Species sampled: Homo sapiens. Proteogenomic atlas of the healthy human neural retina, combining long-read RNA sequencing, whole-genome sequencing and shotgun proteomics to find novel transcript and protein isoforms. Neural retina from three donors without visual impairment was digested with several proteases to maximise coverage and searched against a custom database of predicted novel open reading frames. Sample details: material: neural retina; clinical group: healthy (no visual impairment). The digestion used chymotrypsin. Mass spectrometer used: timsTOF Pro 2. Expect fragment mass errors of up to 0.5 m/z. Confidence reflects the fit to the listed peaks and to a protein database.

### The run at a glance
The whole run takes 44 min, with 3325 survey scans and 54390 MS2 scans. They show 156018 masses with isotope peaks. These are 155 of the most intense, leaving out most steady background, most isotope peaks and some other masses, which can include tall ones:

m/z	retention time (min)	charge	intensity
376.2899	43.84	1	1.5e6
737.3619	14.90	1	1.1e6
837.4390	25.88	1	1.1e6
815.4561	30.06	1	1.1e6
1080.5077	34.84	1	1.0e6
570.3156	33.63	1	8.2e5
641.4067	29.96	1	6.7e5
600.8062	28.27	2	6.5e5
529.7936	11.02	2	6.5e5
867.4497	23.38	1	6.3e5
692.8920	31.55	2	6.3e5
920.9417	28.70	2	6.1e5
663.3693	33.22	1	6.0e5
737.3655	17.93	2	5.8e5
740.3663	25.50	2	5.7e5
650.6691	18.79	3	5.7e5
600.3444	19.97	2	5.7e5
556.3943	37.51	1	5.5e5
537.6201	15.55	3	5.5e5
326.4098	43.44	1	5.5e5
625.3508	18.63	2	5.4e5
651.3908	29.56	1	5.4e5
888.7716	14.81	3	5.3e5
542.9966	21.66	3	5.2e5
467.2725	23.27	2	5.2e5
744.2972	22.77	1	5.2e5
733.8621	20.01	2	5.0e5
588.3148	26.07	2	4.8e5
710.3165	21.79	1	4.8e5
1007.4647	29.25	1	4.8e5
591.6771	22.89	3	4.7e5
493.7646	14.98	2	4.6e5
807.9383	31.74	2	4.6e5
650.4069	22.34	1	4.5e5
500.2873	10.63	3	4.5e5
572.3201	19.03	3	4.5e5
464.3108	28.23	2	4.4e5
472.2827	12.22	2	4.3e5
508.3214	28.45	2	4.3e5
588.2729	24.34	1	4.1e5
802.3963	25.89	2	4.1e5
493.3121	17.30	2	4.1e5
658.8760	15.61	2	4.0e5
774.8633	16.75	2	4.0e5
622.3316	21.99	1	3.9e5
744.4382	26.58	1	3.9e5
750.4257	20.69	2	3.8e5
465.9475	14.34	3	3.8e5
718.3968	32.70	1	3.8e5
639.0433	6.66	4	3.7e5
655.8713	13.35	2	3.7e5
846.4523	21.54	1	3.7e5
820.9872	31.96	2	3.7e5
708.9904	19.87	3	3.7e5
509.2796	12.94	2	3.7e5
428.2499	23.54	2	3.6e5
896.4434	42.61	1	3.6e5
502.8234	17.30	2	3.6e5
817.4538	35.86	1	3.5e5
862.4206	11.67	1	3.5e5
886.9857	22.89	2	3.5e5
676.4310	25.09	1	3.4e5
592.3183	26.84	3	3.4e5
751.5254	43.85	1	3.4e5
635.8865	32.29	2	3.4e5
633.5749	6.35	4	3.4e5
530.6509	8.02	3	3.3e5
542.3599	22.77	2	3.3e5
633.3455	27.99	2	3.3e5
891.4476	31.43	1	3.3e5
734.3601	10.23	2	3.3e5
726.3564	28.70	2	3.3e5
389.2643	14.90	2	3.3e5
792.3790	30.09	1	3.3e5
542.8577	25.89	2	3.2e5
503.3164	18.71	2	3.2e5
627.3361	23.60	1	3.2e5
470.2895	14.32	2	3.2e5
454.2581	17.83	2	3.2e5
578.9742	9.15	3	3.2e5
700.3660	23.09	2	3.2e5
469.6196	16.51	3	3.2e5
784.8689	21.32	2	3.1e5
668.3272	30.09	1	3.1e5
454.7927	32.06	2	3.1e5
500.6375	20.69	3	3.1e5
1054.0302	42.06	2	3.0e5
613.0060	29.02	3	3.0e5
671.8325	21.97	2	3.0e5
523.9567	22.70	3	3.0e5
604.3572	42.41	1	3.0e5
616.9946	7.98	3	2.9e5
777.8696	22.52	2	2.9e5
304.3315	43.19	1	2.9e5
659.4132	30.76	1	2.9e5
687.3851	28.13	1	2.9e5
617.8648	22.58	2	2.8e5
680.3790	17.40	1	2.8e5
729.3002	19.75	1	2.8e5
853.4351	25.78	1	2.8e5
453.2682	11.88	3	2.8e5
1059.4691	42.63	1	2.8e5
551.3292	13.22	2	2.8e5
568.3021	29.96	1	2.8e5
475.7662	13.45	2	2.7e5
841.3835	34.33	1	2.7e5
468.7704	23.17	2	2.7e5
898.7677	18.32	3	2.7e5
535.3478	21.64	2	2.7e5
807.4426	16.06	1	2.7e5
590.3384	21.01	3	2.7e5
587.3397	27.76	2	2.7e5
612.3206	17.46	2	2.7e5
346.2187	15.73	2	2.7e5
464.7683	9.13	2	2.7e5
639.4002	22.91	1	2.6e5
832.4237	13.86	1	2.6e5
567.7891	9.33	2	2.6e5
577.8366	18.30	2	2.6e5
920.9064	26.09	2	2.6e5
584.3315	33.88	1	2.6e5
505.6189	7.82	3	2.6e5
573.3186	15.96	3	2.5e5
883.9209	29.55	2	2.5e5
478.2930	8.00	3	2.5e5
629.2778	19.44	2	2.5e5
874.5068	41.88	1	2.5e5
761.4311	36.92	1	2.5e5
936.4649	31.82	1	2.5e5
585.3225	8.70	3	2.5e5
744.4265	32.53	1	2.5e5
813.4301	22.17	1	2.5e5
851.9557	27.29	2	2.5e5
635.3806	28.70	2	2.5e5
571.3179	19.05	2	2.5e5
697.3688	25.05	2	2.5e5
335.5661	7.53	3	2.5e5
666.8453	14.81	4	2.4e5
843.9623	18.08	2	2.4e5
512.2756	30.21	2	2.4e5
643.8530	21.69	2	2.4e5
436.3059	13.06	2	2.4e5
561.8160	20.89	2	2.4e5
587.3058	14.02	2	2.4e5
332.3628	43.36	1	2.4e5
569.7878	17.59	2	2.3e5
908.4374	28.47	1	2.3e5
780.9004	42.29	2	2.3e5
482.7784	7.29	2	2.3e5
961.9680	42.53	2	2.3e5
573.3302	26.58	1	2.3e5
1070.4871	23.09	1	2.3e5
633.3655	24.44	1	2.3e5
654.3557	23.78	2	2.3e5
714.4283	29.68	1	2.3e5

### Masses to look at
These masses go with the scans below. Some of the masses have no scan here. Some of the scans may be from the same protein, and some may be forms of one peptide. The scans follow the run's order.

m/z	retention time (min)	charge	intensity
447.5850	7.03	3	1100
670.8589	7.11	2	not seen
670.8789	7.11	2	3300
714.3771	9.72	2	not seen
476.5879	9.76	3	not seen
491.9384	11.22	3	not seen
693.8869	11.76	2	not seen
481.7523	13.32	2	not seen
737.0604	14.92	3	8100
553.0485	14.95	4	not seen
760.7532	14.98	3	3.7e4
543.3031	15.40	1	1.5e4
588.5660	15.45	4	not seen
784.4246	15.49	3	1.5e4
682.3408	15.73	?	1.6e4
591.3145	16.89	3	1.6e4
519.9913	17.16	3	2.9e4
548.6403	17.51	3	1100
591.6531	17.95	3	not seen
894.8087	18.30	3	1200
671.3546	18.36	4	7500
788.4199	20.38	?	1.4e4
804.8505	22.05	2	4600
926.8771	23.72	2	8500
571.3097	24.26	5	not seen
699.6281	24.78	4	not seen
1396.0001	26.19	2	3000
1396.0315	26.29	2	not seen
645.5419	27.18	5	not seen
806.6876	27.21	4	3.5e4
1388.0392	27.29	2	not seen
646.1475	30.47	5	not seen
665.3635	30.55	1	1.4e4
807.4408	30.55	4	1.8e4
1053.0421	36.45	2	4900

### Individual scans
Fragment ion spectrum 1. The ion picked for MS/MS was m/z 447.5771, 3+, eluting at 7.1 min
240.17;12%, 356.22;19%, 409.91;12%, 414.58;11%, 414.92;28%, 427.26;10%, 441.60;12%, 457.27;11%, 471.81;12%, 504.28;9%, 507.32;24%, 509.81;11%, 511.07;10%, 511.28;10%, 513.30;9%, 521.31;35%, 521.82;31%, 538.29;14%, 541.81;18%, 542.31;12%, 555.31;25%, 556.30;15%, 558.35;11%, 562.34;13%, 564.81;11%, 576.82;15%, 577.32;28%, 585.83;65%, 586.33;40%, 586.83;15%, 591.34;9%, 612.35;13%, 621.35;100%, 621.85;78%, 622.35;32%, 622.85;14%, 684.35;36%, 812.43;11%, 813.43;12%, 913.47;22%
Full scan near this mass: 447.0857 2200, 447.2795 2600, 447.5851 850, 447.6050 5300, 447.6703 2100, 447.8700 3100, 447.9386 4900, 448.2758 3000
Peptide call: VAEKTKEQASHL
Reliability: 0.99
Next best: none close
Protein: Beta-synuclein (SNCB, Q16143)
Identified fragments: {"y3 +SHL": 356.22, "y4 +A": 427.26, "y5 +Q": 555.31, "y6 +E": 684.35, "y7 +K": 812.43, "y8 +T": 913.47, "y8++": 457.27, "y9++ +K": 521.31, "y10++ +E": 585.83, "y11++ +A": 621.35, "y11+++": 414.92, "y5-NH3": 538.29, "b5-H2O": 511.28, "parent-H2O+++": 441.60}

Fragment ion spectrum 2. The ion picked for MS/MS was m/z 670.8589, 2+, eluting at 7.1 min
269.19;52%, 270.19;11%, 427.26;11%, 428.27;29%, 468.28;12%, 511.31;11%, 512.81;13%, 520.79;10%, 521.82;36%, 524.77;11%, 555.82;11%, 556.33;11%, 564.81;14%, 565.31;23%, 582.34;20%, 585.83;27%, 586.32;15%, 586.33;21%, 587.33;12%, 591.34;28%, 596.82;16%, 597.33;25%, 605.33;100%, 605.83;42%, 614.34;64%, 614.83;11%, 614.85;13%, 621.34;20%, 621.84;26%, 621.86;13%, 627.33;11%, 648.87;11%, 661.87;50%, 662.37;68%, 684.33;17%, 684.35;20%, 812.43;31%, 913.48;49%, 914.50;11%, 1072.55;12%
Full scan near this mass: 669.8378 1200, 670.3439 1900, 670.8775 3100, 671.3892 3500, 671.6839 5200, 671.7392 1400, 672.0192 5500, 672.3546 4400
Same neutral mass as scan 1, in a different charge state and at about the same time. Recurring here: that scan's y4, y6, y7, y8, y10++ and y11++.
Peptide call: VAEKTKEQASHL
Reliability: 0.99
Next best: none close
Protein: Beta-synuclein (SNCB, Q16143)
Identified fragments: {"y2 +HL": 269.19, "y4 +AS": 427.26, "y6 +EQ": 684.35, "y7 +K": 812.43, "y8 +T": 913.48, "y10++ +EK": 585.83, "y11++ +A": 621.34, "b4": 428.27, "b8": 914.50, "b10 +AS": 1072.55, "b11++ +H": 605.33, "b5-H2O": 511.31, "parent-H2O++": 661.87}

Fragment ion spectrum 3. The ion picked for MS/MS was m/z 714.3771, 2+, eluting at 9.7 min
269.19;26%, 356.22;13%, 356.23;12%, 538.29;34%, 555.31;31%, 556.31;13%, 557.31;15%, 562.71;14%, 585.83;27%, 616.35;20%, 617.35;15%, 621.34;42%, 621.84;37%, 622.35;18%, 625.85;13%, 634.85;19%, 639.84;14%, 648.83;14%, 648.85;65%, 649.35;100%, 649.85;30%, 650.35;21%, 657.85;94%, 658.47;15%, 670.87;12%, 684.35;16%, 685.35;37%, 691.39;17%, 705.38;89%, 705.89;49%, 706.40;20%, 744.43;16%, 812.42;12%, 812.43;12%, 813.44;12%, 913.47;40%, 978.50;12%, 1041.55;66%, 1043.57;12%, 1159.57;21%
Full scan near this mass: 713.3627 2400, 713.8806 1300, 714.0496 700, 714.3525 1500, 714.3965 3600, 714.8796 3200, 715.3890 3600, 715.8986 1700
Against scan 1, this peptide measures about 87.03 Da heavier. The peaks in common include that scan's y3, y5, y6, y7, y8, y10++ and y11++.
Peptide call: SVAEKTKEQASHL
Reliability: 0.99
Next best: none close
Protein: Beta-synuclein (SNCB, Q16143)
Identified fragments: {"y2 +HL": 269.19, "y3 +S": 356.22, "y5 +QA": 555.31, "y6 +E": 684.35, "y7 +K": 812.43, "y8 +T": 913.47, "y9 +K": 1041.55, "y10++ +E": 585.83, "y11++ +A": 621.34, "y12++ +V": 670.87, "b6": 616.35, "b7 +K": 744.43, "b11": 1159.57, "b12++ +H": 648.85, "y5-NH3": 538.29, "parent-H2O++": 705.38, "y5 isotope": 556.31}

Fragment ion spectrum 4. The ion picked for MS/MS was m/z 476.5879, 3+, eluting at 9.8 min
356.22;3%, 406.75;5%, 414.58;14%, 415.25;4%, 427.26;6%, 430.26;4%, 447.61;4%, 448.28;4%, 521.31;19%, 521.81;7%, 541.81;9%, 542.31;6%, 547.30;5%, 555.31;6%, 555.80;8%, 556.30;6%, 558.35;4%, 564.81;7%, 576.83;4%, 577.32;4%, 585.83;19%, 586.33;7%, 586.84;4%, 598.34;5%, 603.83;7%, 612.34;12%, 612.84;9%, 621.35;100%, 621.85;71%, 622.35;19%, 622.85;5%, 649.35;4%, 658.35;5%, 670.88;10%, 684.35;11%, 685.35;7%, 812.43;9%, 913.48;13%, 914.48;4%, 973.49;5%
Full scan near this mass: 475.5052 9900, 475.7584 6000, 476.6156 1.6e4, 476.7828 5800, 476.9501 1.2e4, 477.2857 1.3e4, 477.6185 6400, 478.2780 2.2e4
Same neutral mass as scan 3, in a different charge state and at about the same time. Shared peaks include scan 3's y3, y5, y6, y7, y8, y10++, y11++ and y12++.
Peptide call: SVAEKTKEQASHL
Reliability: 0.99
Next best: none close
Protein: Beta-synuclein (SNCB, Q16143)
Identified fragments: {"y3 +SHL": 356.22, "y4 +A": 427.26, "y5 +Q": 555.31, "y6 +E": 684.35, "y7 +K": 812.43, "y7++": 406.75, "y8 +T": 913.48, "y9++ +K": 521.31, "y10++ +E": 585.83, "y11++ +A": 621.35, "y11+++": 414.58, "y12++ +V": 670.88, "y11-H2O++": 612.34, "b6-H2O": 598.34, "y8 isotope": 914.48}

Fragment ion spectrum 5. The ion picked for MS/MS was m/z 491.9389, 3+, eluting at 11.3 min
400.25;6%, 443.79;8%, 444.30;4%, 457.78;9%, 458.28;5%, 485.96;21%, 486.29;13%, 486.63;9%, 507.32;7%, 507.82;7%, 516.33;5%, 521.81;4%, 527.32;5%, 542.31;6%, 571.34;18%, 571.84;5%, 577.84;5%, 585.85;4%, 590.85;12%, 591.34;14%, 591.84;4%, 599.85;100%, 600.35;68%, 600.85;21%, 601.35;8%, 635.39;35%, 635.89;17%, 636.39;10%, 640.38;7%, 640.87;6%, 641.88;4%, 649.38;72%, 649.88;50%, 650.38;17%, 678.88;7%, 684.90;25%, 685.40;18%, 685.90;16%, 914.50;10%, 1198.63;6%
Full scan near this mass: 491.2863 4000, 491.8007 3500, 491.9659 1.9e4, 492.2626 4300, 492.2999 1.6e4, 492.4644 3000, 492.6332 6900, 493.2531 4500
Peptide call: VGSKTREGVVQGVAS
Reliability: 0.90
Next best: none close
Protein: Beta-synuclein (SNCB, Q16143)
Identified fragments: {"b9": 914.50, "b9++": 457.78, "b10++ +V": 507.32, "b11++ +Q": 571.34, "b12 +G": 1198.63, "b12++": 599.85, "b13++ +V": 649.38, "b14++ +A": 684.90, "y5-NH3": 444.30, "y6-H2O": 542.31, "y14-H2O++": 678.88, "b12-H2O++": 590.85, "b13-H2O++": 640.38, "parent-H2O+++": 485.96}

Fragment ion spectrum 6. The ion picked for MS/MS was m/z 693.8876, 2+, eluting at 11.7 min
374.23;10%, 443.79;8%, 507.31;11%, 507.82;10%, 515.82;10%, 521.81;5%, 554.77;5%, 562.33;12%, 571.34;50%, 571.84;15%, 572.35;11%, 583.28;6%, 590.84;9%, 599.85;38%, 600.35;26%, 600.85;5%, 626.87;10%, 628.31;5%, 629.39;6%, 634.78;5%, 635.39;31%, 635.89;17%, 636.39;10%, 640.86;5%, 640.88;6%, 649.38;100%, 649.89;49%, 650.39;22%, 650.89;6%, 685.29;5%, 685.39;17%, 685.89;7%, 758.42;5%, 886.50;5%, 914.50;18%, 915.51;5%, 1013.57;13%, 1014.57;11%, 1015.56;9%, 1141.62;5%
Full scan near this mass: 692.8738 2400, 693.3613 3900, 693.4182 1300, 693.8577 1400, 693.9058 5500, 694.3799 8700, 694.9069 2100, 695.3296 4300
Relative to scan 5, this peptide measures about 87.03 Da lighter. The peaks in common include scan 5's b10++, b11++, b12++ and b13++.
Peptide call: VGSKTREGVVQGVA
Reliability: 0.99
Next best: none close
Protein: Beta-synuclein (SNCB, Q16143)
Identified fragments: {"y4": 374.23, "y6 +VV": 572.35, "y10": 1015.56, "b10": 1013.57, "b10++": 507.31, "b11 +Q": 1141.62, "b11++": 571.34, "b12++ +G": 599.85, "b13++ +V": 649.38, "y13-H2O++": 635.39, "a9": 886.50, "y9 or b9": 914.50, "b10 isotope": 1014.57}

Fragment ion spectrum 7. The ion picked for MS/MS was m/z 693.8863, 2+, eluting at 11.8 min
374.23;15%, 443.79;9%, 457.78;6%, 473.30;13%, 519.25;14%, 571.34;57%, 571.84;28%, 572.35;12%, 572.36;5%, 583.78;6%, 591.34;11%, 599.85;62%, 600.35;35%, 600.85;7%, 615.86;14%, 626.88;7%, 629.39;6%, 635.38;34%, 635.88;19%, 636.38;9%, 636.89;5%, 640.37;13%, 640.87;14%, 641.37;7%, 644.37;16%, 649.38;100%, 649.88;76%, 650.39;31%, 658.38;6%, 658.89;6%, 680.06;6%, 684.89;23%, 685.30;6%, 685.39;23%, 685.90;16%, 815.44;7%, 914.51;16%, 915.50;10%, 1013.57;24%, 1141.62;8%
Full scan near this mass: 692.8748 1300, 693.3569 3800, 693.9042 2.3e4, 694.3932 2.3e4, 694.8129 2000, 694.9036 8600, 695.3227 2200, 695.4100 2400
The same precursor as scan 6 and at about the same time. Shared peaks include scan 6's b10, b11, b11++, b12++, b13++, y4 and y6.
Peptide call: VGSKTREGVVQGVA
Reliability: 0.99
Next best: none close
Protein: Beta-synuclein (SNCB, Q16143)
Identified fragments: {"y4": 374.23, "y6 +VV": 572.35, "y12++": 615.86, "y13++ +G": 644.37, "b8": 815.44, "b10 +VV": 1013.57, "b11 +Q": 1141.62, "b11++": 571.34, "b12++ +G": 599.85, "b13++ +V": 649.38, "y13-H2O++": 635.38, "y5 or b5": 473.30, "y9 or b9": 914.51, "parent-H2O++": 684.89}

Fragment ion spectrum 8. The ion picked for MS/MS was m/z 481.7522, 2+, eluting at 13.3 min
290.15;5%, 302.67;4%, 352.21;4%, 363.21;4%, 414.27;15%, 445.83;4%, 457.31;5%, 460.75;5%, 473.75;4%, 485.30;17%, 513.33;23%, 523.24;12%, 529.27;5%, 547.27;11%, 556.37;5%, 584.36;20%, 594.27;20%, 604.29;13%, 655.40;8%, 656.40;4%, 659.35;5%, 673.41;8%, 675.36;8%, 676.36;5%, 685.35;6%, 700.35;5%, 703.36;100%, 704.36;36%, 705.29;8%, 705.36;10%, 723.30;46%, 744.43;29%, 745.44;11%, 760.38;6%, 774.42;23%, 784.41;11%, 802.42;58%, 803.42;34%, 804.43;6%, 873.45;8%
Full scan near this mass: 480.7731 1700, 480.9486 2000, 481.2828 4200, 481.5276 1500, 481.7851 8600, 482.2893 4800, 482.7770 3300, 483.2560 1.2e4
Peptide call: SMAKEGVVAA
Reliability: 0.99
Next best: none close
Protein: Beta-synuclein (SNCB, Q16143)
Identified fragments: {"y7": 673.41, "y8 +A": 744.43, "b3 +SMA": 290.15, "b5 +KE": 547.27, "b6 +G": 604.29, "b6++": 302.67, "b7 +V": 703.36, "b7++": 352.21, "b8 +V": 802.42, "b9 +A": 873.45, "y7-H2O": 655.40, "b5-H2O": 529.27, "b7-H2O": 685.35, "b8-H2O": 784.41, "a7": 675.36, "a8": 774.42, "b7 isotope": 704.36, "y8 isotope": 745.44, "b8 isotope": 803.42}

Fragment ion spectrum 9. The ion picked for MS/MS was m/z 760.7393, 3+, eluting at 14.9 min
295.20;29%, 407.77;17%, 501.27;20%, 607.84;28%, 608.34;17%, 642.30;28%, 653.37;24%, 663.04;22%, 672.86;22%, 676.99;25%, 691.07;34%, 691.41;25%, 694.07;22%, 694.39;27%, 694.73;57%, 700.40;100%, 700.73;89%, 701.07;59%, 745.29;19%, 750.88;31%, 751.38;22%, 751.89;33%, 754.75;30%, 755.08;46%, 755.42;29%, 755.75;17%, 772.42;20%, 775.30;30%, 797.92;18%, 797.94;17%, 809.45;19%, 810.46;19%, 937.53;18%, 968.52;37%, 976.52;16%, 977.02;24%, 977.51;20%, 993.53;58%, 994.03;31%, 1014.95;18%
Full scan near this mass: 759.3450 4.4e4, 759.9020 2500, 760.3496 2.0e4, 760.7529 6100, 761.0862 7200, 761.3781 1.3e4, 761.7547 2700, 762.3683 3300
Peptide call: AEKTKQGVTEAAEKTKEGVLY
Reliability: 0.90
Next best: none close
Protein: Beta-synuclein (SNCB, Q16143)
Identified fragments: {"y2 +LY": 295.20, "y7": 809.45, "y8 +K": 937.53, "y15++": 797.92, "y18++ +TKQ": 976.52, "b12++": 607.84, "b19++": 993.53, "b20+++ +L": 700.40, "y6-NH3": 691.41, "parent-H2O+++": 755.08}

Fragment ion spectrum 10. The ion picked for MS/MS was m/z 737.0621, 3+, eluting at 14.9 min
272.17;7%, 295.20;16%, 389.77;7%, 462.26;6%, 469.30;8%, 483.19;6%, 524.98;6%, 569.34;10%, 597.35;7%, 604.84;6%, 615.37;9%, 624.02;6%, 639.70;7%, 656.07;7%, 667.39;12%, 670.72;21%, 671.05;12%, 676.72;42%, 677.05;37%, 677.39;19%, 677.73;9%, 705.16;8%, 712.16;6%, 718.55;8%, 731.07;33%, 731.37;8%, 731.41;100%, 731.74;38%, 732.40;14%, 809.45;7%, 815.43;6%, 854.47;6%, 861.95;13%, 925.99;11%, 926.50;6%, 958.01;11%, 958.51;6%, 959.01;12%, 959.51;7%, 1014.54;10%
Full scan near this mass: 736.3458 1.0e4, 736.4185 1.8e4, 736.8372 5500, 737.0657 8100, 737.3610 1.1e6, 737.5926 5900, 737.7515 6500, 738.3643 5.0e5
Compared with scan 9, this peptide measures about 71.03 Da lighter. Recurring here: that scan's y2 and y7. Moved by the same mass, divided by the ion's charge: that scan's b19++ to 958.01 (b18++ here), b20+++ to 676.72 (b19+++ here).
Peptide call: EKTKQGVTEAAEKTKEGVLY
Reliability: 0.99
Next best: none close
Protein: Beta-synuclein (SNCB, Q16143)
Identified fragments: {"y2 +LY": 295.20, "y7": 809.45, "y10++ +AEK": 569.34, "y11++ +A": 604.84, "y16++": 861.95, "y17++ +K": 925.99, "b5": 615.37, "b15++": 815.43, "b18++ +EGV": 958.01, "b19++ +L": 1014.54, "b19+++": 676.72, "b5-H2O": 597.35, "b8-H2O": 854.47, "parent-H2O+++": 731.41}

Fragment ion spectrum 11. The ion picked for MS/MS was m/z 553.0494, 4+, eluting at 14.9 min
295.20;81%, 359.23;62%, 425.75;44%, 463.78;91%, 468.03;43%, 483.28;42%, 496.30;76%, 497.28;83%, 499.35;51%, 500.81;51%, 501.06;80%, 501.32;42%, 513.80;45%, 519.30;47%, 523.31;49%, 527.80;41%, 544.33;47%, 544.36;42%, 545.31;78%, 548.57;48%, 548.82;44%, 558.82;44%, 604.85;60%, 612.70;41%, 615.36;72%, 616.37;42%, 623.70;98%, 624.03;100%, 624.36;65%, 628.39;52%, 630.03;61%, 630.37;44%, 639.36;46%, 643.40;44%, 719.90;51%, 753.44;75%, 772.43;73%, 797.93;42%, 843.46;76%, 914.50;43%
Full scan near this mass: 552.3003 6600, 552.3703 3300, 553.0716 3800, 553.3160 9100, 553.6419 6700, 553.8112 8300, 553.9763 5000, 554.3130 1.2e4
The same neutral mass as scan 10, in a different charge state and at about the same time. Shared peaks include that scan's b5, y2 and y11++.
Peptide call: EKTKQGVTEAAEKTKEGVLY
Reliability: 0.80
Next best: none close
Protein: Beta-synuclein (SNCB, Q16143), if the peptide is right
Identified fragments: {"y2 +LY": 295.20, "y11++": 604.85, "y13++ +TE": 719.90, "y15++ +GV": 797.93, "b3 +EKT": 359.23, "b5 +KQ": 615.36, "b9++ or b14+++": 501.32, "parent-H2O++++": 548.82}

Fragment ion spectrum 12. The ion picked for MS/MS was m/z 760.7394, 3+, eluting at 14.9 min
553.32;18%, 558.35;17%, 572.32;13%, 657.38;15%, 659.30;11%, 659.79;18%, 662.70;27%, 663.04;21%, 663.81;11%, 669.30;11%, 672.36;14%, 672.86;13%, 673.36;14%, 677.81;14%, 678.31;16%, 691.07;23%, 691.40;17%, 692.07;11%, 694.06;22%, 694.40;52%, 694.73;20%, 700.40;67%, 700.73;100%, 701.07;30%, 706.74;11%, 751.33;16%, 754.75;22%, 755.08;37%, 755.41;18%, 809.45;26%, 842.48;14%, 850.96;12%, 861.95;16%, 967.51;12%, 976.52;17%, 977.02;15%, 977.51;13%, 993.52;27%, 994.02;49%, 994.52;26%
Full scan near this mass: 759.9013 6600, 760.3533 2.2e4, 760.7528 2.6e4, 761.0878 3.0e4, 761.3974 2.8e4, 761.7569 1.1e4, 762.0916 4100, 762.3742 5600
The same precursor as scan 9 and at about the same time. Recurring here: scan 9's b19++, b20+++, y7 and y18++.
Peptide call: AEKTKQGVTEAAEKTKEGVLY
Reliability: 0.90
Next best: none close
Protein: Beta-synuclein (SNCB, Q16143)
Identified fragments: {"y7": 809.45, "y16++": 861.95, "y18++ +TK": 976.52, "y19+++ +K": 694.40, "b5": 558.35, "b8 +QGV": 842.48, "b11++ +TEA": 572.32, "b13++ +AE": 672.36, "b16++ +KTK": 850.96, "b19++ +EGV": 994.02, "b20+++ +L": 700.73, "y6-NH3": 691.40, "y12++ or b6-NH3": 669.30, "parent-H2O+++": 755.08}

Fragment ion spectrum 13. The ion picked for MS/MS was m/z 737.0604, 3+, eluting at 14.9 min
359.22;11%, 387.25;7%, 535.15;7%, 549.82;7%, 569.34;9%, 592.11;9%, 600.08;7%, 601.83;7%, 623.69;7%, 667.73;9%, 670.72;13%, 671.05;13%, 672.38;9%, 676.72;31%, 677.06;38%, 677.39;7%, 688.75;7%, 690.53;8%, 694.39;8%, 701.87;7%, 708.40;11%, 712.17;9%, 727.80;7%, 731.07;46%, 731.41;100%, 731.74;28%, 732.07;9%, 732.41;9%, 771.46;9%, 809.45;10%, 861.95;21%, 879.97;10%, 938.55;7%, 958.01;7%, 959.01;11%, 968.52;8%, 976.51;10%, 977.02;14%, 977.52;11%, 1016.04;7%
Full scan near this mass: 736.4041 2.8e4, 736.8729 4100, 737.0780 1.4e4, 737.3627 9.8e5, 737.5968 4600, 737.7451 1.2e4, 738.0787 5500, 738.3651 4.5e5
The same precursor as scan 10 and at about the same time. Shared peaks include that scan's b18++, b19+++, y7, y10++ and y16++.
Peptide call: EKTKQGVTEAAEKTKEGVLY
Reliability: 0.99
Next best: none close
Protein: Beta-synuclein (SNCB, Q16143)
Identified fragments: {"y6": 708.40, "y7 +T": 809.45, "y10++ +AEK": 569.34, "y16++": 861.95, "y18++ +TK": 976.51, "y19+++ +K": 694.39, "b3 +EKT": 359.22, "b6 +KQG": 672.38, "b7 +V": 771.46, "b16++": 879.97, "b18++ +GV": 958.01, "b19+++ +L": 677.06, "y6-H2O": 690.53, "parent-H2O+++": 731.41}

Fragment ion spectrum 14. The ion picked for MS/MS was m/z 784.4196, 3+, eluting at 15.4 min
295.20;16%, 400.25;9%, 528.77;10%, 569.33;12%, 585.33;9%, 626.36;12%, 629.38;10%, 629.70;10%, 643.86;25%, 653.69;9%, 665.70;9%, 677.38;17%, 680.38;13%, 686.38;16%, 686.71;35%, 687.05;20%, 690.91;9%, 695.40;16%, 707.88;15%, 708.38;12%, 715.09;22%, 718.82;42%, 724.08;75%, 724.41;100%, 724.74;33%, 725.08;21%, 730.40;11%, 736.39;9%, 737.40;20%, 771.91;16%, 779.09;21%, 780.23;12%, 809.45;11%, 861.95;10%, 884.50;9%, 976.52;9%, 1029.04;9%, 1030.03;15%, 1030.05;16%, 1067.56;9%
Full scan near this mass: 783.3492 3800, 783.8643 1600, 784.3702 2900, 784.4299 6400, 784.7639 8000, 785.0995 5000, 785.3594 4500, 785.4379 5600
Against scan 12, this peptide measures about 71.04 Da heavier. Recurring here: scan 12's y7, y16++ and y18++. Moved by the same mass, divided by the ion's charge: that scan's b5 to 629.38 (b6 here), b13++ to 707.88 (b14++ here), b20+++ to 724.41 (b21+++ here).
Peptide call: AAEKTKQGVTEAAEKTKEGVLY
Reliability: 0.90
Next best: none close
Protein: Beta-synuclein (SNCB, Q16143)
Identified fragments: {"y2 +LY": 295.20, "y6": 708.38, "y7 +T": 809.45, "y16++": 861.95, "y18++ +TK": 976.52, "y20+++ +EK": 737.40, "b4": 400.25, "b6 +TK": 629.38, "b14++": 707.88, "b15++ +K": 771.91, "b19+++": 653.69, "b20++ +V": 1029.04, "b20+++": 686.71, "b21+++ +L": 724.41}

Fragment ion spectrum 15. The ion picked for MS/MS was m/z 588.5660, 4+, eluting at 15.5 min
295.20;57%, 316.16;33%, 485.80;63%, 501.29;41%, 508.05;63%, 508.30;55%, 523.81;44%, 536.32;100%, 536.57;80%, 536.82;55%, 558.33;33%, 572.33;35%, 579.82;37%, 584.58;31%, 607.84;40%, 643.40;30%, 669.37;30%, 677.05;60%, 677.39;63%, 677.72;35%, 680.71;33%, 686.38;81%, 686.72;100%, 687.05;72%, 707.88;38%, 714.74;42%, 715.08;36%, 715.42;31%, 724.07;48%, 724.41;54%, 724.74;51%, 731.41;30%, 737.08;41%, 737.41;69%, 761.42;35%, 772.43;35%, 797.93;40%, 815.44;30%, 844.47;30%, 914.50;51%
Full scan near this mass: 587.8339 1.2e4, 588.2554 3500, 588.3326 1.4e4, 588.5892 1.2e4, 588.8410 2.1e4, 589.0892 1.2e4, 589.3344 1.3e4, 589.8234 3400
Compared with scan 9, this peptide measures about 71.04 Da heavier. Shared peaks include scan 9's y2 and y15++. Moved by the same mass, divided by the ion's charge: that scan's b12++ to 643.40 (b13++ here).
Peptide call: AAEKTKQGVTEAAEKTKEGVLY
Reliability: 0.99
Next best: none close
Protein: Beta-synuclein (SNCB, Q16143)
Identified fragments: {"y2 +LY": 295.20, "y12++": 669.37, "y15++ +GVT": 797.93, "b5": 501.29, "b10++": 508.05, "b11++ +E": 572.33, "b12++ +A": 607.84, "b13++ +A": 643.40, "b14++ +E": 707.88, "y20-H2O+++ or y20-NH3+++": 731.41}

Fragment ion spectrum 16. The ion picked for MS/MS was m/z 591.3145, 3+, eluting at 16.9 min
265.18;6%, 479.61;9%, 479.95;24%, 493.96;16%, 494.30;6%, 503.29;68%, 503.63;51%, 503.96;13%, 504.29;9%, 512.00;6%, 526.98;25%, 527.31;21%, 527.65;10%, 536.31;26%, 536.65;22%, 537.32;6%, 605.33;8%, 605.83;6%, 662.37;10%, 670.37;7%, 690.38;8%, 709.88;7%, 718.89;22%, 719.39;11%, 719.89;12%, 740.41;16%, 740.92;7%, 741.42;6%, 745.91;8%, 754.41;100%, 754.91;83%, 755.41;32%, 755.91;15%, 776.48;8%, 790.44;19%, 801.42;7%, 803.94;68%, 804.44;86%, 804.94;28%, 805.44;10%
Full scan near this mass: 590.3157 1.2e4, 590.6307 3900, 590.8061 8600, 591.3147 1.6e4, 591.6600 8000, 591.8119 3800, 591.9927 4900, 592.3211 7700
Peptide call: VAEKTKEQASHLGGAVF
Reliability: 0.99
Next best: none close
Protein: Beta-synuclein (SNCB, Q16143)
Identified fragments: {"y2 +VF": 265.18, "y10++": 493.96, "y15++": 801.42, "b11++": 605.33, "b13++ +LG": 690.38, "b14++ +G": 718.89, "b15++ +A": 754.41, "b15+++": 503.29, "b16++ +V": 803.94, "b14-H2O++": 709.88, "b10++ or b16+++": 536.65}

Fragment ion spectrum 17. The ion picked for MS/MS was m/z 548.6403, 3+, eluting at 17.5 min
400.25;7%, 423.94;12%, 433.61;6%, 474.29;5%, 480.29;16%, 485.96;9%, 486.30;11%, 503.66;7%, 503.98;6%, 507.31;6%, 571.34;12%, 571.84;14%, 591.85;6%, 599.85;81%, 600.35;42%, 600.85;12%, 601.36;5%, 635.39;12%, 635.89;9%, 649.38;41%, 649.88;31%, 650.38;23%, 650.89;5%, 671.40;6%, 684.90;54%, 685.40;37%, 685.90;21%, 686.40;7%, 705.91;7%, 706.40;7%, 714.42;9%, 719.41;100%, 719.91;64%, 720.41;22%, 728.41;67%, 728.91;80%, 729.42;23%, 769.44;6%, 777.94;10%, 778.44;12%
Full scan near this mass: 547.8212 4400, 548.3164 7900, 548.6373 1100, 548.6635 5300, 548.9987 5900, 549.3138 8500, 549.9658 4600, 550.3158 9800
Relative to scan 5, the neutral mass is about 170.10 Da heavier. The peaks in common include scan 5's b10++, b11++, b12++, b13++ and b14++.
Peptide call: VGSKTREGVVQGVASVA
Reliability: 0.90
Next best: none close
Protein: Beta-synuclein (SNCB, Q16143)
Identified fragments: {"b10++": 507.31, "b11++ +Q": 571.34, "b12++ +G": 599.85, "b13++ +V": 649.38, "b14++ +A": 684.90, "b15++ +S": 728.41, "b16++ +V": 777.94}

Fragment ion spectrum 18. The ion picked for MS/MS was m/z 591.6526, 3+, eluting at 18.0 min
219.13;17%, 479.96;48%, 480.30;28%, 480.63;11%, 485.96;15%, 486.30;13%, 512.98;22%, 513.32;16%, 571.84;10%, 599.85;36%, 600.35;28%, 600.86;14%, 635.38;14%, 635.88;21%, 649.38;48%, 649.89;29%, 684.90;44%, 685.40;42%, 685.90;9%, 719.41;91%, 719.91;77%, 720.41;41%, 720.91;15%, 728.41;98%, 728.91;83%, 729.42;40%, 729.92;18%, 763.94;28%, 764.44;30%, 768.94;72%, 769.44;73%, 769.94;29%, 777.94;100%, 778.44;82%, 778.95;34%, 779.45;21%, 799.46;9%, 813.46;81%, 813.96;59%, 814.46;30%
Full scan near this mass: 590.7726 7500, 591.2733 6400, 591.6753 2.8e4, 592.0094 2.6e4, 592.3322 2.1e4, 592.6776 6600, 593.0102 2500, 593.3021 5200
Against scan 17, this peptide measures about 129.04 Da heavier. Shared peaks include scan 17's b12++, b13++, b14++, b15++ and b16++.
Peptide call: VGSKTREGVVQGVASVAE
Reliability: 0.90
Next best: none close
Protein: Beta-synuclein (SNCB, Q16143)
Identified fragments: {"y2 +AE": 219.13, "b12++": 599.85, "b13++ +V": 649.38, "b14++ +A": 684.90, "b15++ +S": 728.41, "b15+++": 486.30, "b16++ +V": 777.94, "b17++ +A": 813.46}

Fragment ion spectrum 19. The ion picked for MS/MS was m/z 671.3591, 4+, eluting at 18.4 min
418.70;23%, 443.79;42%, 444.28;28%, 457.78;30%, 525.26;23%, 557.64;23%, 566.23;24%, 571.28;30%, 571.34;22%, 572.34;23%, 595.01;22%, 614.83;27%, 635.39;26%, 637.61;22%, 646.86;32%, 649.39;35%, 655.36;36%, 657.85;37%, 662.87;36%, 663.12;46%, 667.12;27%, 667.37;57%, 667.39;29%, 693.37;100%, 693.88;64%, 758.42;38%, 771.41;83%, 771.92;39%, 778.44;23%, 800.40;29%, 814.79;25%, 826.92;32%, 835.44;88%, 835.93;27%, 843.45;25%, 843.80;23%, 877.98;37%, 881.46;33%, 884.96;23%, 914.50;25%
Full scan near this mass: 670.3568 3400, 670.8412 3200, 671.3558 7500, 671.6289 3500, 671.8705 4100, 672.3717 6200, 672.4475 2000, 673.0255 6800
Against scan 5, this peptide measures about 1208.61 Da heavier. The peaks in common include that scan's b9, b9++ and b13++.
Peptide call: VGSKTREGVVQGVASVAEKTKEQASH
Reliability: 0.90
Next best: none close
Protein: Beta-synuclein (SNCB, Q16143)
Identified fragments: {"y5": 571.28, "y7 +TK": 800.40, "y13++": 693.37, "y16++ +QGV": 835.44, "y16+++": 557.64, "y17++ +V": 884.96, "b7": 758.42, "b9 +GV": 914.50, "b9++": 457.78, "b13++": 649.39, "b18++": 877.98, "y15++ or y22+++": 771.41, "parent-H2O++++": 667.12}

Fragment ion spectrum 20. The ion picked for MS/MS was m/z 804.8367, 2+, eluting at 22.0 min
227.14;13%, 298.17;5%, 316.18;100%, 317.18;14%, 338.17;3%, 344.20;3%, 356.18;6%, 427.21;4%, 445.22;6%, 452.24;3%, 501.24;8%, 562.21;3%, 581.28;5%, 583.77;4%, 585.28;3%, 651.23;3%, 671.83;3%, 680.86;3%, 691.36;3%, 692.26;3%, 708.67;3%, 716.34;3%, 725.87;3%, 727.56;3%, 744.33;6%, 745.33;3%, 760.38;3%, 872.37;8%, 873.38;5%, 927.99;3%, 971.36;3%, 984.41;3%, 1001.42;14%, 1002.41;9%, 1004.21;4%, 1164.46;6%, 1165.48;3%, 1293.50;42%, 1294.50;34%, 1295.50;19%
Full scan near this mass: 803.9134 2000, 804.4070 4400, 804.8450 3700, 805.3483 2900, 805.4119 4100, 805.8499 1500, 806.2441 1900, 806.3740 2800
Peptide call: PPQEEYQEYEPEA
Reliability: 0.99
Next best: none close
Protein: Beta-synuclein (SNCB, Q16143)
Identified fragments: {"y3 +PEA": 316.18, "y4 +E": 445.22, "b4": 452.24, "b5 +E": 581.28, "b6 +Y": 744.33, "b7 +Q": 872.37, "b8 +E": 1001.42, "b9 +Y": 1164.46, "b10 +E": 1293.50, "y3-H2O": 298.17, "y4-H2O": 427.21, "b8-NH3": 984.41, "a6": 716.34, "b6 isotope": 745.33, "b7 isotope": 873.38, "b8 isotope": 1002.41, "b9 isotope": 1165.48, "b10 isotope": 1294.50}

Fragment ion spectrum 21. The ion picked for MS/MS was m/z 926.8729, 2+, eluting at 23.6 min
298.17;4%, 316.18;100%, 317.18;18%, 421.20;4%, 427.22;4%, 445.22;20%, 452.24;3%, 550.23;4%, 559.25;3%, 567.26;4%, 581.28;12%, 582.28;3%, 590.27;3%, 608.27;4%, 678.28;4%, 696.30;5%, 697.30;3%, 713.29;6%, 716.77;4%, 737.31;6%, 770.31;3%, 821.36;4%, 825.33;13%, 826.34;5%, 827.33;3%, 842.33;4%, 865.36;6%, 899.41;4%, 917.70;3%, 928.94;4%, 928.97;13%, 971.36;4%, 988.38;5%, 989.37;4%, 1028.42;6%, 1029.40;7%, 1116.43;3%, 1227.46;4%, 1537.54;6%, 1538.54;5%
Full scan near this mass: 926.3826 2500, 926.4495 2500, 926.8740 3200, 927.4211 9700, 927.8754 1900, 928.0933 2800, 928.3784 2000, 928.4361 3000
Relative to scan 20, this peptide measures about 244.07 Da heavier. Recurring here: scan 20's y3 and y4. Shifted by that mass: scan 20's b4 to 696.30 (b6 here), b5 to 825.33 (b7 here), b6 to 988.38 (b8 here), b7 to 1116.43 (b9 here), b10 to 1537.54 (b12 here).
Peptide call: EDPPQEEYQEYEPEA
Reliability: 0.99
Next best: none close
Protein: Beta-synuclein (SNCB, Q16143)
Identified fragments: {"y3 +PEA": 316.18, "y4 +E": 445.22, "y5 +Y": 608.27, "y6 +E": 737.31, "y7 +Q": 865.36, "y8 +Y": 1028.42, "b5": 567.26, "b6 +E": 696.30, "b7 +E": 825.33, "b8 +Y": 988.38, "b9 +Q": 1116.43, "b12 +EYE": 1537.54, "y3-H2O": 298.17, "y4-H2O": 427.22, "y5-H2O": 590.27, "b4-H2O": 421.20, "b5-NH3": 550.23, "b6-H2O": 678.28, "b8-NH3": 971.36, "b10-H2O": 1227.46, "b7 isotope": 826.34, "b8 isotope": 989.37, "b12 isotope": 1538.54}

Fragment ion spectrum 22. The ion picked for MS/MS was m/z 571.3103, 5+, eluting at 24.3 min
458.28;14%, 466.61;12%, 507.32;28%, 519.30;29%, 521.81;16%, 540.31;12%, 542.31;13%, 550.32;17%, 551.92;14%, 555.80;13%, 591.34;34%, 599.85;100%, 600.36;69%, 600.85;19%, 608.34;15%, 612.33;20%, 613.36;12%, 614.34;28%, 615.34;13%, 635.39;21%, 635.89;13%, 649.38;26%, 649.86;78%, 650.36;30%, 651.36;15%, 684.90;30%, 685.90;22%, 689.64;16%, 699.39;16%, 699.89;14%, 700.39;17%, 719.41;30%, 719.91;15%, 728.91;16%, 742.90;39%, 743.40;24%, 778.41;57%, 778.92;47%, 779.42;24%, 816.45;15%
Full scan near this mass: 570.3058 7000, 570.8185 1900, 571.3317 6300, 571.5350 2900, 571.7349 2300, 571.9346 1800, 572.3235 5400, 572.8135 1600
Relative to scan 17, the neutral mass is about 1208.62 Da heavier. Recurring here: scan 17's b10++, b12++ and b14++.
Peptide call: VGSKTREGVVQGVASVAEKTKEQASHLG
Reliability: 0.90
Next best: none close
Protein: Beta-synuclein (SNCB, Q16143)
Identified fragments: {"y6": 612.33, "y14++": 742.90, "b10++": 507.32, "b12++ +QG": 599.85, "b14++ +VA": 684.90, "y12++ or b13++": 649.86, "y15++ or b16++": 778.41}

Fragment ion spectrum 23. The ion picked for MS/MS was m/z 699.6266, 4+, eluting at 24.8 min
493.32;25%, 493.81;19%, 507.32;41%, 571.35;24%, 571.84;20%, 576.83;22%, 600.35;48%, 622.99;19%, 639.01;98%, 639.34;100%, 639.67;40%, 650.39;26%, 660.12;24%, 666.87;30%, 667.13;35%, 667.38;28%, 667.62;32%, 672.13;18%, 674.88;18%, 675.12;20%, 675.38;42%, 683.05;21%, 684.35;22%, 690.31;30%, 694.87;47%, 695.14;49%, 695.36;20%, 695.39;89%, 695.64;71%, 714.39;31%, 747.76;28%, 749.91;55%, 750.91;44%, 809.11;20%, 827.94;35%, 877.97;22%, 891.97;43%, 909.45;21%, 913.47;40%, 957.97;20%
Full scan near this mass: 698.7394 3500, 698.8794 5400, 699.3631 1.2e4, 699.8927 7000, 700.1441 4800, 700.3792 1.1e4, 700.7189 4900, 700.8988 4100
Against scan 22, this peptide measures about 57.04 Da lighter. Shared peaks include scan 22's b10++. Shifted by that mass, divided by the ion's charge: that scan's b12++ to 571.35 (b11++ here), y14++ to 714.39 (y13++ here).
Peptide call: VGSKTREGVVQGVASVAEKTKEQASHL
Reliability: 0.90
Next best: none close
Protein: Beta-synuclein (SNCB, Q16143)
Identified fragments: {"y6": 684.35, "y8 +TK": 913.47, "y13++": 714.39, "y14++ +A": 749.91, "y16++ +GV": 827.94, "y17++ +Q": 891.97, "y23+++": 809.11, "b10++": 507.32, "b11++ +Q": 571.35, "b18++": 877.97, "y6-NH3": 667.38, "parent-H2O++++": 695.39}

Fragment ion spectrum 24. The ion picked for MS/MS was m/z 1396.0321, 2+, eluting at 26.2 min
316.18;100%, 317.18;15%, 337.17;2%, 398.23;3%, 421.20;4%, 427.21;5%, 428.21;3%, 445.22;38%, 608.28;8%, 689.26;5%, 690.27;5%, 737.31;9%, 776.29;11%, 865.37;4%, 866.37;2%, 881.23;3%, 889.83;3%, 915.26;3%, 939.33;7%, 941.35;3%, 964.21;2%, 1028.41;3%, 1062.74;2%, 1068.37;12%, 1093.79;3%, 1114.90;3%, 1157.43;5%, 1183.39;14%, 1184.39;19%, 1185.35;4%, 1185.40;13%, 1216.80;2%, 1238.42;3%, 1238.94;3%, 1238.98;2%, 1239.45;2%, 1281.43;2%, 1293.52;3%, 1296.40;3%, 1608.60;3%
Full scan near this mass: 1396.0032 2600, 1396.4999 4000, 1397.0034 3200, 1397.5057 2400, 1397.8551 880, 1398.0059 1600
Against scan 21, the neutral mass is about 938.32 Da heavier. The peaks in common include scan 21's y3, y4, y5, y6, y7 and y8.
Peptide call: M[Oxidation]EPEGESYEDPPQEEYQEYEPEA
Reliability: 0.99
Next best: none close
Protein: Beta-synuclein (SNCB, Q16143)
Identified fragments: {"y3 +PEA": 316.18, "y4 +E": 445.22, "y5 +Y": 608.28, "y6 +E": 737.31, "y7 +Q": 865.37, "y8 +Y": 1028.41, "y9 +E": 1157.43, "y13": 1608.60, "b6": 689.26, "b7 +S": 776.29, "b8 +Y": 939.33, "b9 +E": 1068.37, "b10 +D": 1183.39, "y4-H2O": 427.21, "y7 isotope": 866.37}

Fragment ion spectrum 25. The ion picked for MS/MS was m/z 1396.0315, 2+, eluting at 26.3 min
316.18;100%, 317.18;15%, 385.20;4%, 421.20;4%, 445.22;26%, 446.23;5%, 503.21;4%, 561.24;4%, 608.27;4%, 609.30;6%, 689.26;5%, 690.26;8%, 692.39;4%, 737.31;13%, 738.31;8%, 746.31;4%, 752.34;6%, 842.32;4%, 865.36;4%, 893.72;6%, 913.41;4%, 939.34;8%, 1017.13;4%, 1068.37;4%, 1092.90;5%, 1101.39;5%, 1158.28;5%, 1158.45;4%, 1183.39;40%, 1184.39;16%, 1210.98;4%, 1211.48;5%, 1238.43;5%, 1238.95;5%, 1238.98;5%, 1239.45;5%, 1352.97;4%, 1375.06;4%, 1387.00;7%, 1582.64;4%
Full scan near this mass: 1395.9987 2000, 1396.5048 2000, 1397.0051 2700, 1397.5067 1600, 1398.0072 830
The same precursor as scan 24 and at about the same time. Recurring here: scan 24's b8, b9, b10, y3, y4, y5, y6 and y7.
Peptide call: M[Oxidation]EPEGESYEDPPQEEYQEYEPEA
Reliability: 0.90
Next best: none close
Protein: Beta-synuclein (SNCB, Q16143)
Identified fragments: {"y3 +PEA": 316.18, "y4 +E": 445.22, "y5 +Y": 608.27, "y6 +E": 737.31, "y7 +Q": 865.36, "b4": 503.21, "b6 +GE": 689.26, "b8 +SY": 939.34, "b9 +E": 1068.37, "b10 +D": 1183.39, "parent-H2O++": 1387.00, "y4 isotope": 446.23, "y6 isotope": 738.31, "b10 isotope": 1184.39}

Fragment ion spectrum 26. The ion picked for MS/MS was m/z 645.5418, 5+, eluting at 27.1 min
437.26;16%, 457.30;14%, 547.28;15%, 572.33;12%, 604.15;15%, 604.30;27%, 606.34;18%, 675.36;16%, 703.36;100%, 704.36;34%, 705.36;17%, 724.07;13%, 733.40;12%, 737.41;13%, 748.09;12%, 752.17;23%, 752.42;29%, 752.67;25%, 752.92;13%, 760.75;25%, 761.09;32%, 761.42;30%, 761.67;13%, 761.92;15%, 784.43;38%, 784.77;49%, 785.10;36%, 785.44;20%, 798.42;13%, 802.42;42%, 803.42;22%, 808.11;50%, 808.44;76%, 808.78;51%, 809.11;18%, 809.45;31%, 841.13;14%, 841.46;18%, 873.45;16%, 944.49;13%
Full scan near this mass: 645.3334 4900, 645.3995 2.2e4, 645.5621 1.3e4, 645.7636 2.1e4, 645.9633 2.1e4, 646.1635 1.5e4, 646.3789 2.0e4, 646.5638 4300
Compared with scan 8, this peptide measures about 2261.18 Da heavier. Recurring here: that scan's b5, b6, b7, b8 and b9.
Peptide call: SMAKEGVVAAAEKTKQGVTEAAEKTKEGVLY
Reliability: 0.90
Next best: none close
Protein: Beta-synuclein (SNCB, Q16143)
Identified fragments: {"y7": 809.45, "y20+++": 737.41, "y21+++ +A": 761.09, "y22+++ +A": 784.77, "y23+++ +A": 808.44, "y24+++ +V": 841.46, "b5": 547.28, "b6 +G": 604.30, "b7 +V": 703.36, "b8 +V": 802.42, "b9 +A": 873.45, "b9++": 437.26, "b10 +A": 944.49, "a7": 675.36, "b7 isotope": 704.36, "b8 isotope": 803.42}

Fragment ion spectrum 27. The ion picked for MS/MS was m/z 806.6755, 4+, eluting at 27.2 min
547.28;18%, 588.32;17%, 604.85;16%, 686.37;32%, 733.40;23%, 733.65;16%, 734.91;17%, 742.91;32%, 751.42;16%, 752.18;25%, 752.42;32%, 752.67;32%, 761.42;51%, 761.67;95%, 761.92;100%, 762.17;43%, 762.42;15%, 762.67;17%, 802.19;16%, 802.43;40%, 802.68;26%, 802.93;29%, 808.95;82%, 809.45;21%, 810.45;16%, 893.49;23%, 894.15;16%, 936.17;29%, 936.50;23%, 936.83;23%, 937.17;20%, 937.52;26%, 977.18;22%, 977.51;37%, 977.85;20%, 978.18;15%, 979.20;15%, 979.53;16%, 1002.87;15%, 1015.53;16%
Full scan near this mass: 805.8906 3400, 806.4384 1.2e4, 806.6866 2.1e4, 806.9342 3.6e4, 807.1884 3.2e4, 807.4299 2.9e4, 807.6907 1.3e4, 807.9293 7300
The same neutral mass as scan 26, in a different charge state and at about the same time. Recurring here: that scan's b5, b8 and y7.
Peptide call: SMAKEGVVAAAEKTKQGVTEAAEKTKEGVLY
Reliability: 0.90
Next best: none close
Protein: Beta-synuclein (SNCB, Q16143)
Identified fragments: {"y7": 809.45, "y8 +K": 937.52, "y11++ +AAE": 604.85, "b5": 547.28, "b8 +GVV": 802.43, "b11 +AAA": 1015.53, "b15++": 751.42, "b29+++": 977.51, "b7-NH3": 686.37, "b18++ or y26+++": 893.49}

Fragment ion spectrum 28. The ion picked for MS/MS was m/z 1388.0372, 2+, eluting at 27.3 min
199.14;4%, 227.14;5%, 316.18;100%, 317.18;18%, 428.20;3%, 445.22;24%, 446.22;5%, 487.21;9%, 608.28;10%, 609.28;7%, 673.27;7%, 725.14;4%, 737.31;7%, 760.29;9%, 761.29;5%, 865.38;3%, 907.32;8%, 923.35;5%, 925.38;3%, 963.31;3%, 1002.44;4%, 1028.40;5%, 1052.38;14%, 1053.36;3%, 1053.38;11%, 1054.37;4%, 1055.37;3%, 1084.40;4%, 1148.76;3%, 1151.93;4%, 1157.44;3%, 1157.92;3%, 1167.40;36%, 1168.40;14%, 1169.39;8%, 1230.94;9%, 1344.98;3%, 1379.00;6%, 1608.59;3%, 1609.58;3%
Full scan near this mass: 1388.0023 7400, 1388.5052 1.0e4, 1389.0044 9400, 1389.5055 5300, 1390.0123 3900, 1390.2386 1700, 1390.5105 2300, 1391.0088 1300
Relative to scan 25, the neutral mass is about 15.99 Da lighter. Recurring here: that scan's y3, y4, y5, y6 and y7. Moved by the same mass: scan 25's b4 to 487.21, b6 to 673.27, b8 to 923.35, b9 to 1052.38, b10 to 1167.40.
Peptide call: MEPEGESYEDPPQEEYQEYEPEA
Reliability: 0.99
Next best: none close
Protein: Beta-synuclein (SNCB, Q16143)
Identified fragments: {"y3 +PEA": 316.18, "y4 +E": 445.22, "y5 +Y": 608.28, "y6 +E": 737.31, "y7 +Q": 865.38, "y8 +Y": 1028.40, "y9 +E": 1157.44, "y13": 1608.59, "b4": 487.21, "b6 +GE": 673.27, "b7 +S": 760.29, "b8 +Y": 923.35, "b9 +E": 1052.38, "b10 +D": 1167.40, "y4-NH3": 428.20, "parent-H2O++": 1379.00, "y4 isotope": 446.22, "b7 isotope": 761.29, "b9 isotope": 1053.36, "b10 isotope": 1168.40, "y13 isotope": 1609.58}

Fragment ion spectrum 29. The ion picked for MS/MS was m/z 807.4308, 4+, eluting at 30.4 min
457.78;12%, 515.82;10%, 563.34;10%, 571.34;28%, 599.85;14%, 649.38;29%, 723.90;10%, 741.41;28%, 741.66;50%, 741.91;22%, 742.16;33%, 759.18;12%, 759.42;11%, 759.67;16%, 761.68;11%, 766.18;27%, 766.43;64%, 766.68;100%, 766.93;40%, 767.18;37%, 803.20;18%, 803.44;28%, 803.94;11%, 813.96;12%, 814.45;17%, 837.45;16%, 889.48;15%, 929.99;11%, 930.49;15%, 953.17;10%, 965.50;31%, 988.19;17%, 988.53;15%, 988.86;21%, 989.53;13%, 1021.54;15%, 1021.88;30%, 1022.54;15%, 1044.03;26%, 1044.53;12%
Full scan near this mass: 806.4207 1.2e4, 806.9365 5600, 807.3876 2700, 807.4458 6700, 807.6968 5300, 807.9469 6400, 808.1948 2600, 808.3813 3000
Compared with scan 23, the neutral mass is about 431.22 Da heavier. Recurring here: that scan's b11++. Moved by the same mass, divided by the ion's charge: scan 23's y13++ to 930.49 (y18++ here), y14++ to 965.50 (y19++ here), y16++ to 1044.03 (y21++ here).
Peptide call: VGSKTREGVVQGVASVAEKTKEQASHLGGAVF
Reliability: 0.90
Next best: none close
Protein: Beta-synuclein (SNCB, Q16143)
Identified fragments: {"y6": 563.34, "y18++": 930.49, "y19++ +A": 965.50, "y21++ +GV": 1044.03, "b9++": 457.78, "b11++ +VQ": 571.34, "b12++ +G": 599.85, "b13++ +V": 649.38, "b7-NH3": 741.41, "parent-H2O++++": 803.20}

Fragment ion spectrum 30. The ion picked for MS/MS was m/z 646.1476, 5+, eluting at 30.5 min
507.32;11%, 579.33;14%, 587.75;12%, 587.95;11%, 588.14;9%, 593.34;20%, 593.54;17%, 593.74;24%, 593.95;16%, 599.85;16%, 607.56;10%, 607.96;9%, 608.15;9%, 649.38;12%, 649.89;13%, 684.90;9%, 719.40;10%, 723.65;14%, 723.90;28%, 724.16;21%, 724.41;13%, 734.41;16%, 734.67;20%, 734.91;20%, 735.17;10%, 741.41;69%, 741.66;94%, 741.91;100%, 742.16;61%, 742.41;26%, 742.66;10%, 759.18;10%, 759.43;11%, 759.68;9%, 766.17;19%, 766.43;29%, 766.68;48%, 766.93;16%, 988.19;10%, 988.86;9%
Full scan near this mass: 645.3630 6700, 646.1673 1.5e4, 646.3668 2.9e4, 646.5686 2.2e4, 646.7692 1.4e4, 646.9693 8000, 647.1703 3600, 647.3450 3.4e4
Against scan 22, this peptide measures about 374.19 Da heavier. Recurring here: that scan's b10++, b12++ and b14++.
Peptide call: VGSKTREGVVQGVASVAEKTKEQASHLGGAVF
Reliability: 0.60
Next best: none close
Protein: Beta-synuclein (SNCB, Q16143), if the peptide is right
Identified fragments: {"b10++": 507.32, "b12++ +QG": 599.85, "b13++ +V": 649.38, "b14++ +A": 684.90, "b7-NH3": 741.41}

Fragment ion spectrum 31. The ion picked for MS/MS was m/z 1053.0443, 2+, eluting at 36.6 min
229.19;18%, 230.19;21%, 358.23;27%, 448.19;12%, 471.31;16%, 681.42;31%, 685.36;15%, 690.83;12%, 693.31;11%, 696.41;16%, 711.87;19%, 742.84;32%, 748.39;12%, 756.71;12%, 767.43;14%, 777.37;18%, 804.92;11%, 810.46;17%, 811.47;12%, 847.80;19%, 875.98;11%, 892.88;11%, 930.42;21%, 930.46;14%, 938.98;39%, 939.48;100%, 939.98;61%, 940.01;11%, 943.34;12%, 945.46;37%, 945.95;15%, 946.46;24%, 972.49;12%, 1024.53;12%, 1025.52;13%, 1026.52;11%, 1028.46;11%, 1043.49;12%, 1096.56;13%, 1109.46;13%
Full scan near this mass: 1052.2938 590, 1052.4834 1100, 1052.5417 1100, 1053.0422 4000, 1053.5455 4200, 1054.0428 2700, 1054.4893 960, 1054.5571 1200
Peptide call: LKPEEVAQEAAEEPLIEPL
Reliability: 0.90
Next best: none close
Protein: Beta-synuclein (SNCB, Q16143)
Identified fragments: {"y2 +PL": 229.19, "y3 +E": 358.23, "y4 +I": 471.31, "y6 +PL": 681.42, "y7 +E": 810.46, "y8 +E": 939.48, "b6": 696.41, "b7 +A": 767.43, "b9 +QE": 1024.53, "b17++": 938.98}

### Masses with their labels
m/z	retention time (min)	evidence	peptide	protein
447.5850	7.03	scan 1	VAEKTKEQASHL	SNCB
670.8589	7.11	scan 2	VAEKTKEQASHL	SNCB
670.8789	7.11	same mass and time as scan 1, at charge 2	VAEKTKEQASHL	SNCB
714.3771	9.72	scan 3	SVAEKTKEQASHL	SNCB
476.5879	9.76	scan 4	SVAEKTKEQASHL	SNCB
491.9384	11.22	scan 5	VGSKTREGVVQGVAS	SNCB
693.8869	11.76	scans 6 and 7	VGSKTREGVVQGVA	SNCB
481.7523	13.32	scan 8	SMAKEGVVAA	SNCB
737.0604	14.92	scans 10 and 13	EKTKQGVTEAAEKTKEGVLY	SNCB
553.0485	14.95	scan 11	EKTKQGVTEAAEKTKEGVLY (uncertain)	SNCB, if the peptide is right
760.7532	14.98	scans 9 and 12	AEKTKQGVTEAAEKTKEGVLY	SNCB
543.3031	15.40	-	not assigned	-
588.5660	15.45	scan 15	AAEKTKQGVTEAAEKTKEGVLY	SNCB
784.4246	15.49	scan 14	AAEKTKQGVTEAAEKTKEGVLY	SNCB
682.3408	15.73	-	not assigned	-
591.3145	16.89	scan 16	VAEKTKEQASHLGGAVF	SNCB
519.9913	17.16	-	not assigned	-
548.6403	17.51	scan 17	VGSKTREGVVQGVASVA	SNCB
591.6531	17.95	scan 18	VGSKTREGVVQGVASVAE	SNCB
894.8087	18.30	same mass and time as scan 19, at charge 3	VGSKTREGVVQGVASVAEKTKEQASH	SNCB
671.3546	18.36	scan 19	VGSKTREGVVQGVASVAEKTKEQASH	SNCB
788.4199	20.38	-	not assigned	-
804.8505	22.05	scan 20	PPQEEYQEYEPEA	SNCB
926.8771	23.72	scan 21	EDPPQEEYQEYEPEA	SNCB
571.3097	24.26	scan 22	VGSKTREGVVQGVASVAEKTKEQASHLG	SNCB
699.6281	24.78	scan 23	VGSKTREGVVQGVASVAEKTKEQASHL	SNCB
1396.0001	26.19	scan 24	M[Oxidation]EPEGESYEDPPQEEYQEYEPEA	SNCB
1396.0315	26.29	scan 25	M[Oxidation]EPEGESYEDPPQEEYQEYEPEA	SNCB
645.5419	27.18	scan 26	SMAKEGVVAAAEKTKQGVTEAAEKTKEGVLY	SNCB
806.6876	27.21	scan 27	SMAKEGVVAAAEKTKQGVTEAAEKTKEGVLY	SNCB
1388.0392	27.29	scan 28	MEPEGESYEDPPQEEYQEYEPEA	SNCB
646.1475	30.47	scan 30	VGSKTREGVVQGVASVAEKTKEQASHLGGAVF (uncertain)	SNCB, if the peptide is right
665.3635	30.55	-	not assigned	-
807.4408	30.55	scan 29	VGSKTREGVVQGVASVAEKTKEQASHLGGAVF	SNCB
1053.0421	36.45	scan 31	LKPEEVAQEAAEEPLIEPL	SNCB

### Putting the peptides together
- Scans 1, 2, 3, 4, 5, 6, 7, 8, 9, 10, 12, 13, 14, 15, 16, 17, 18, 19, 20, 21, 22, 23, 24, 25, 26, 27, 28, 29 and 31: 20 peptides of Beta-synuclein (SNCB, Q16143). These scans cover residues 9-71 and 93-134 of its 134 residues. Scans 11 and 30 may belong here too.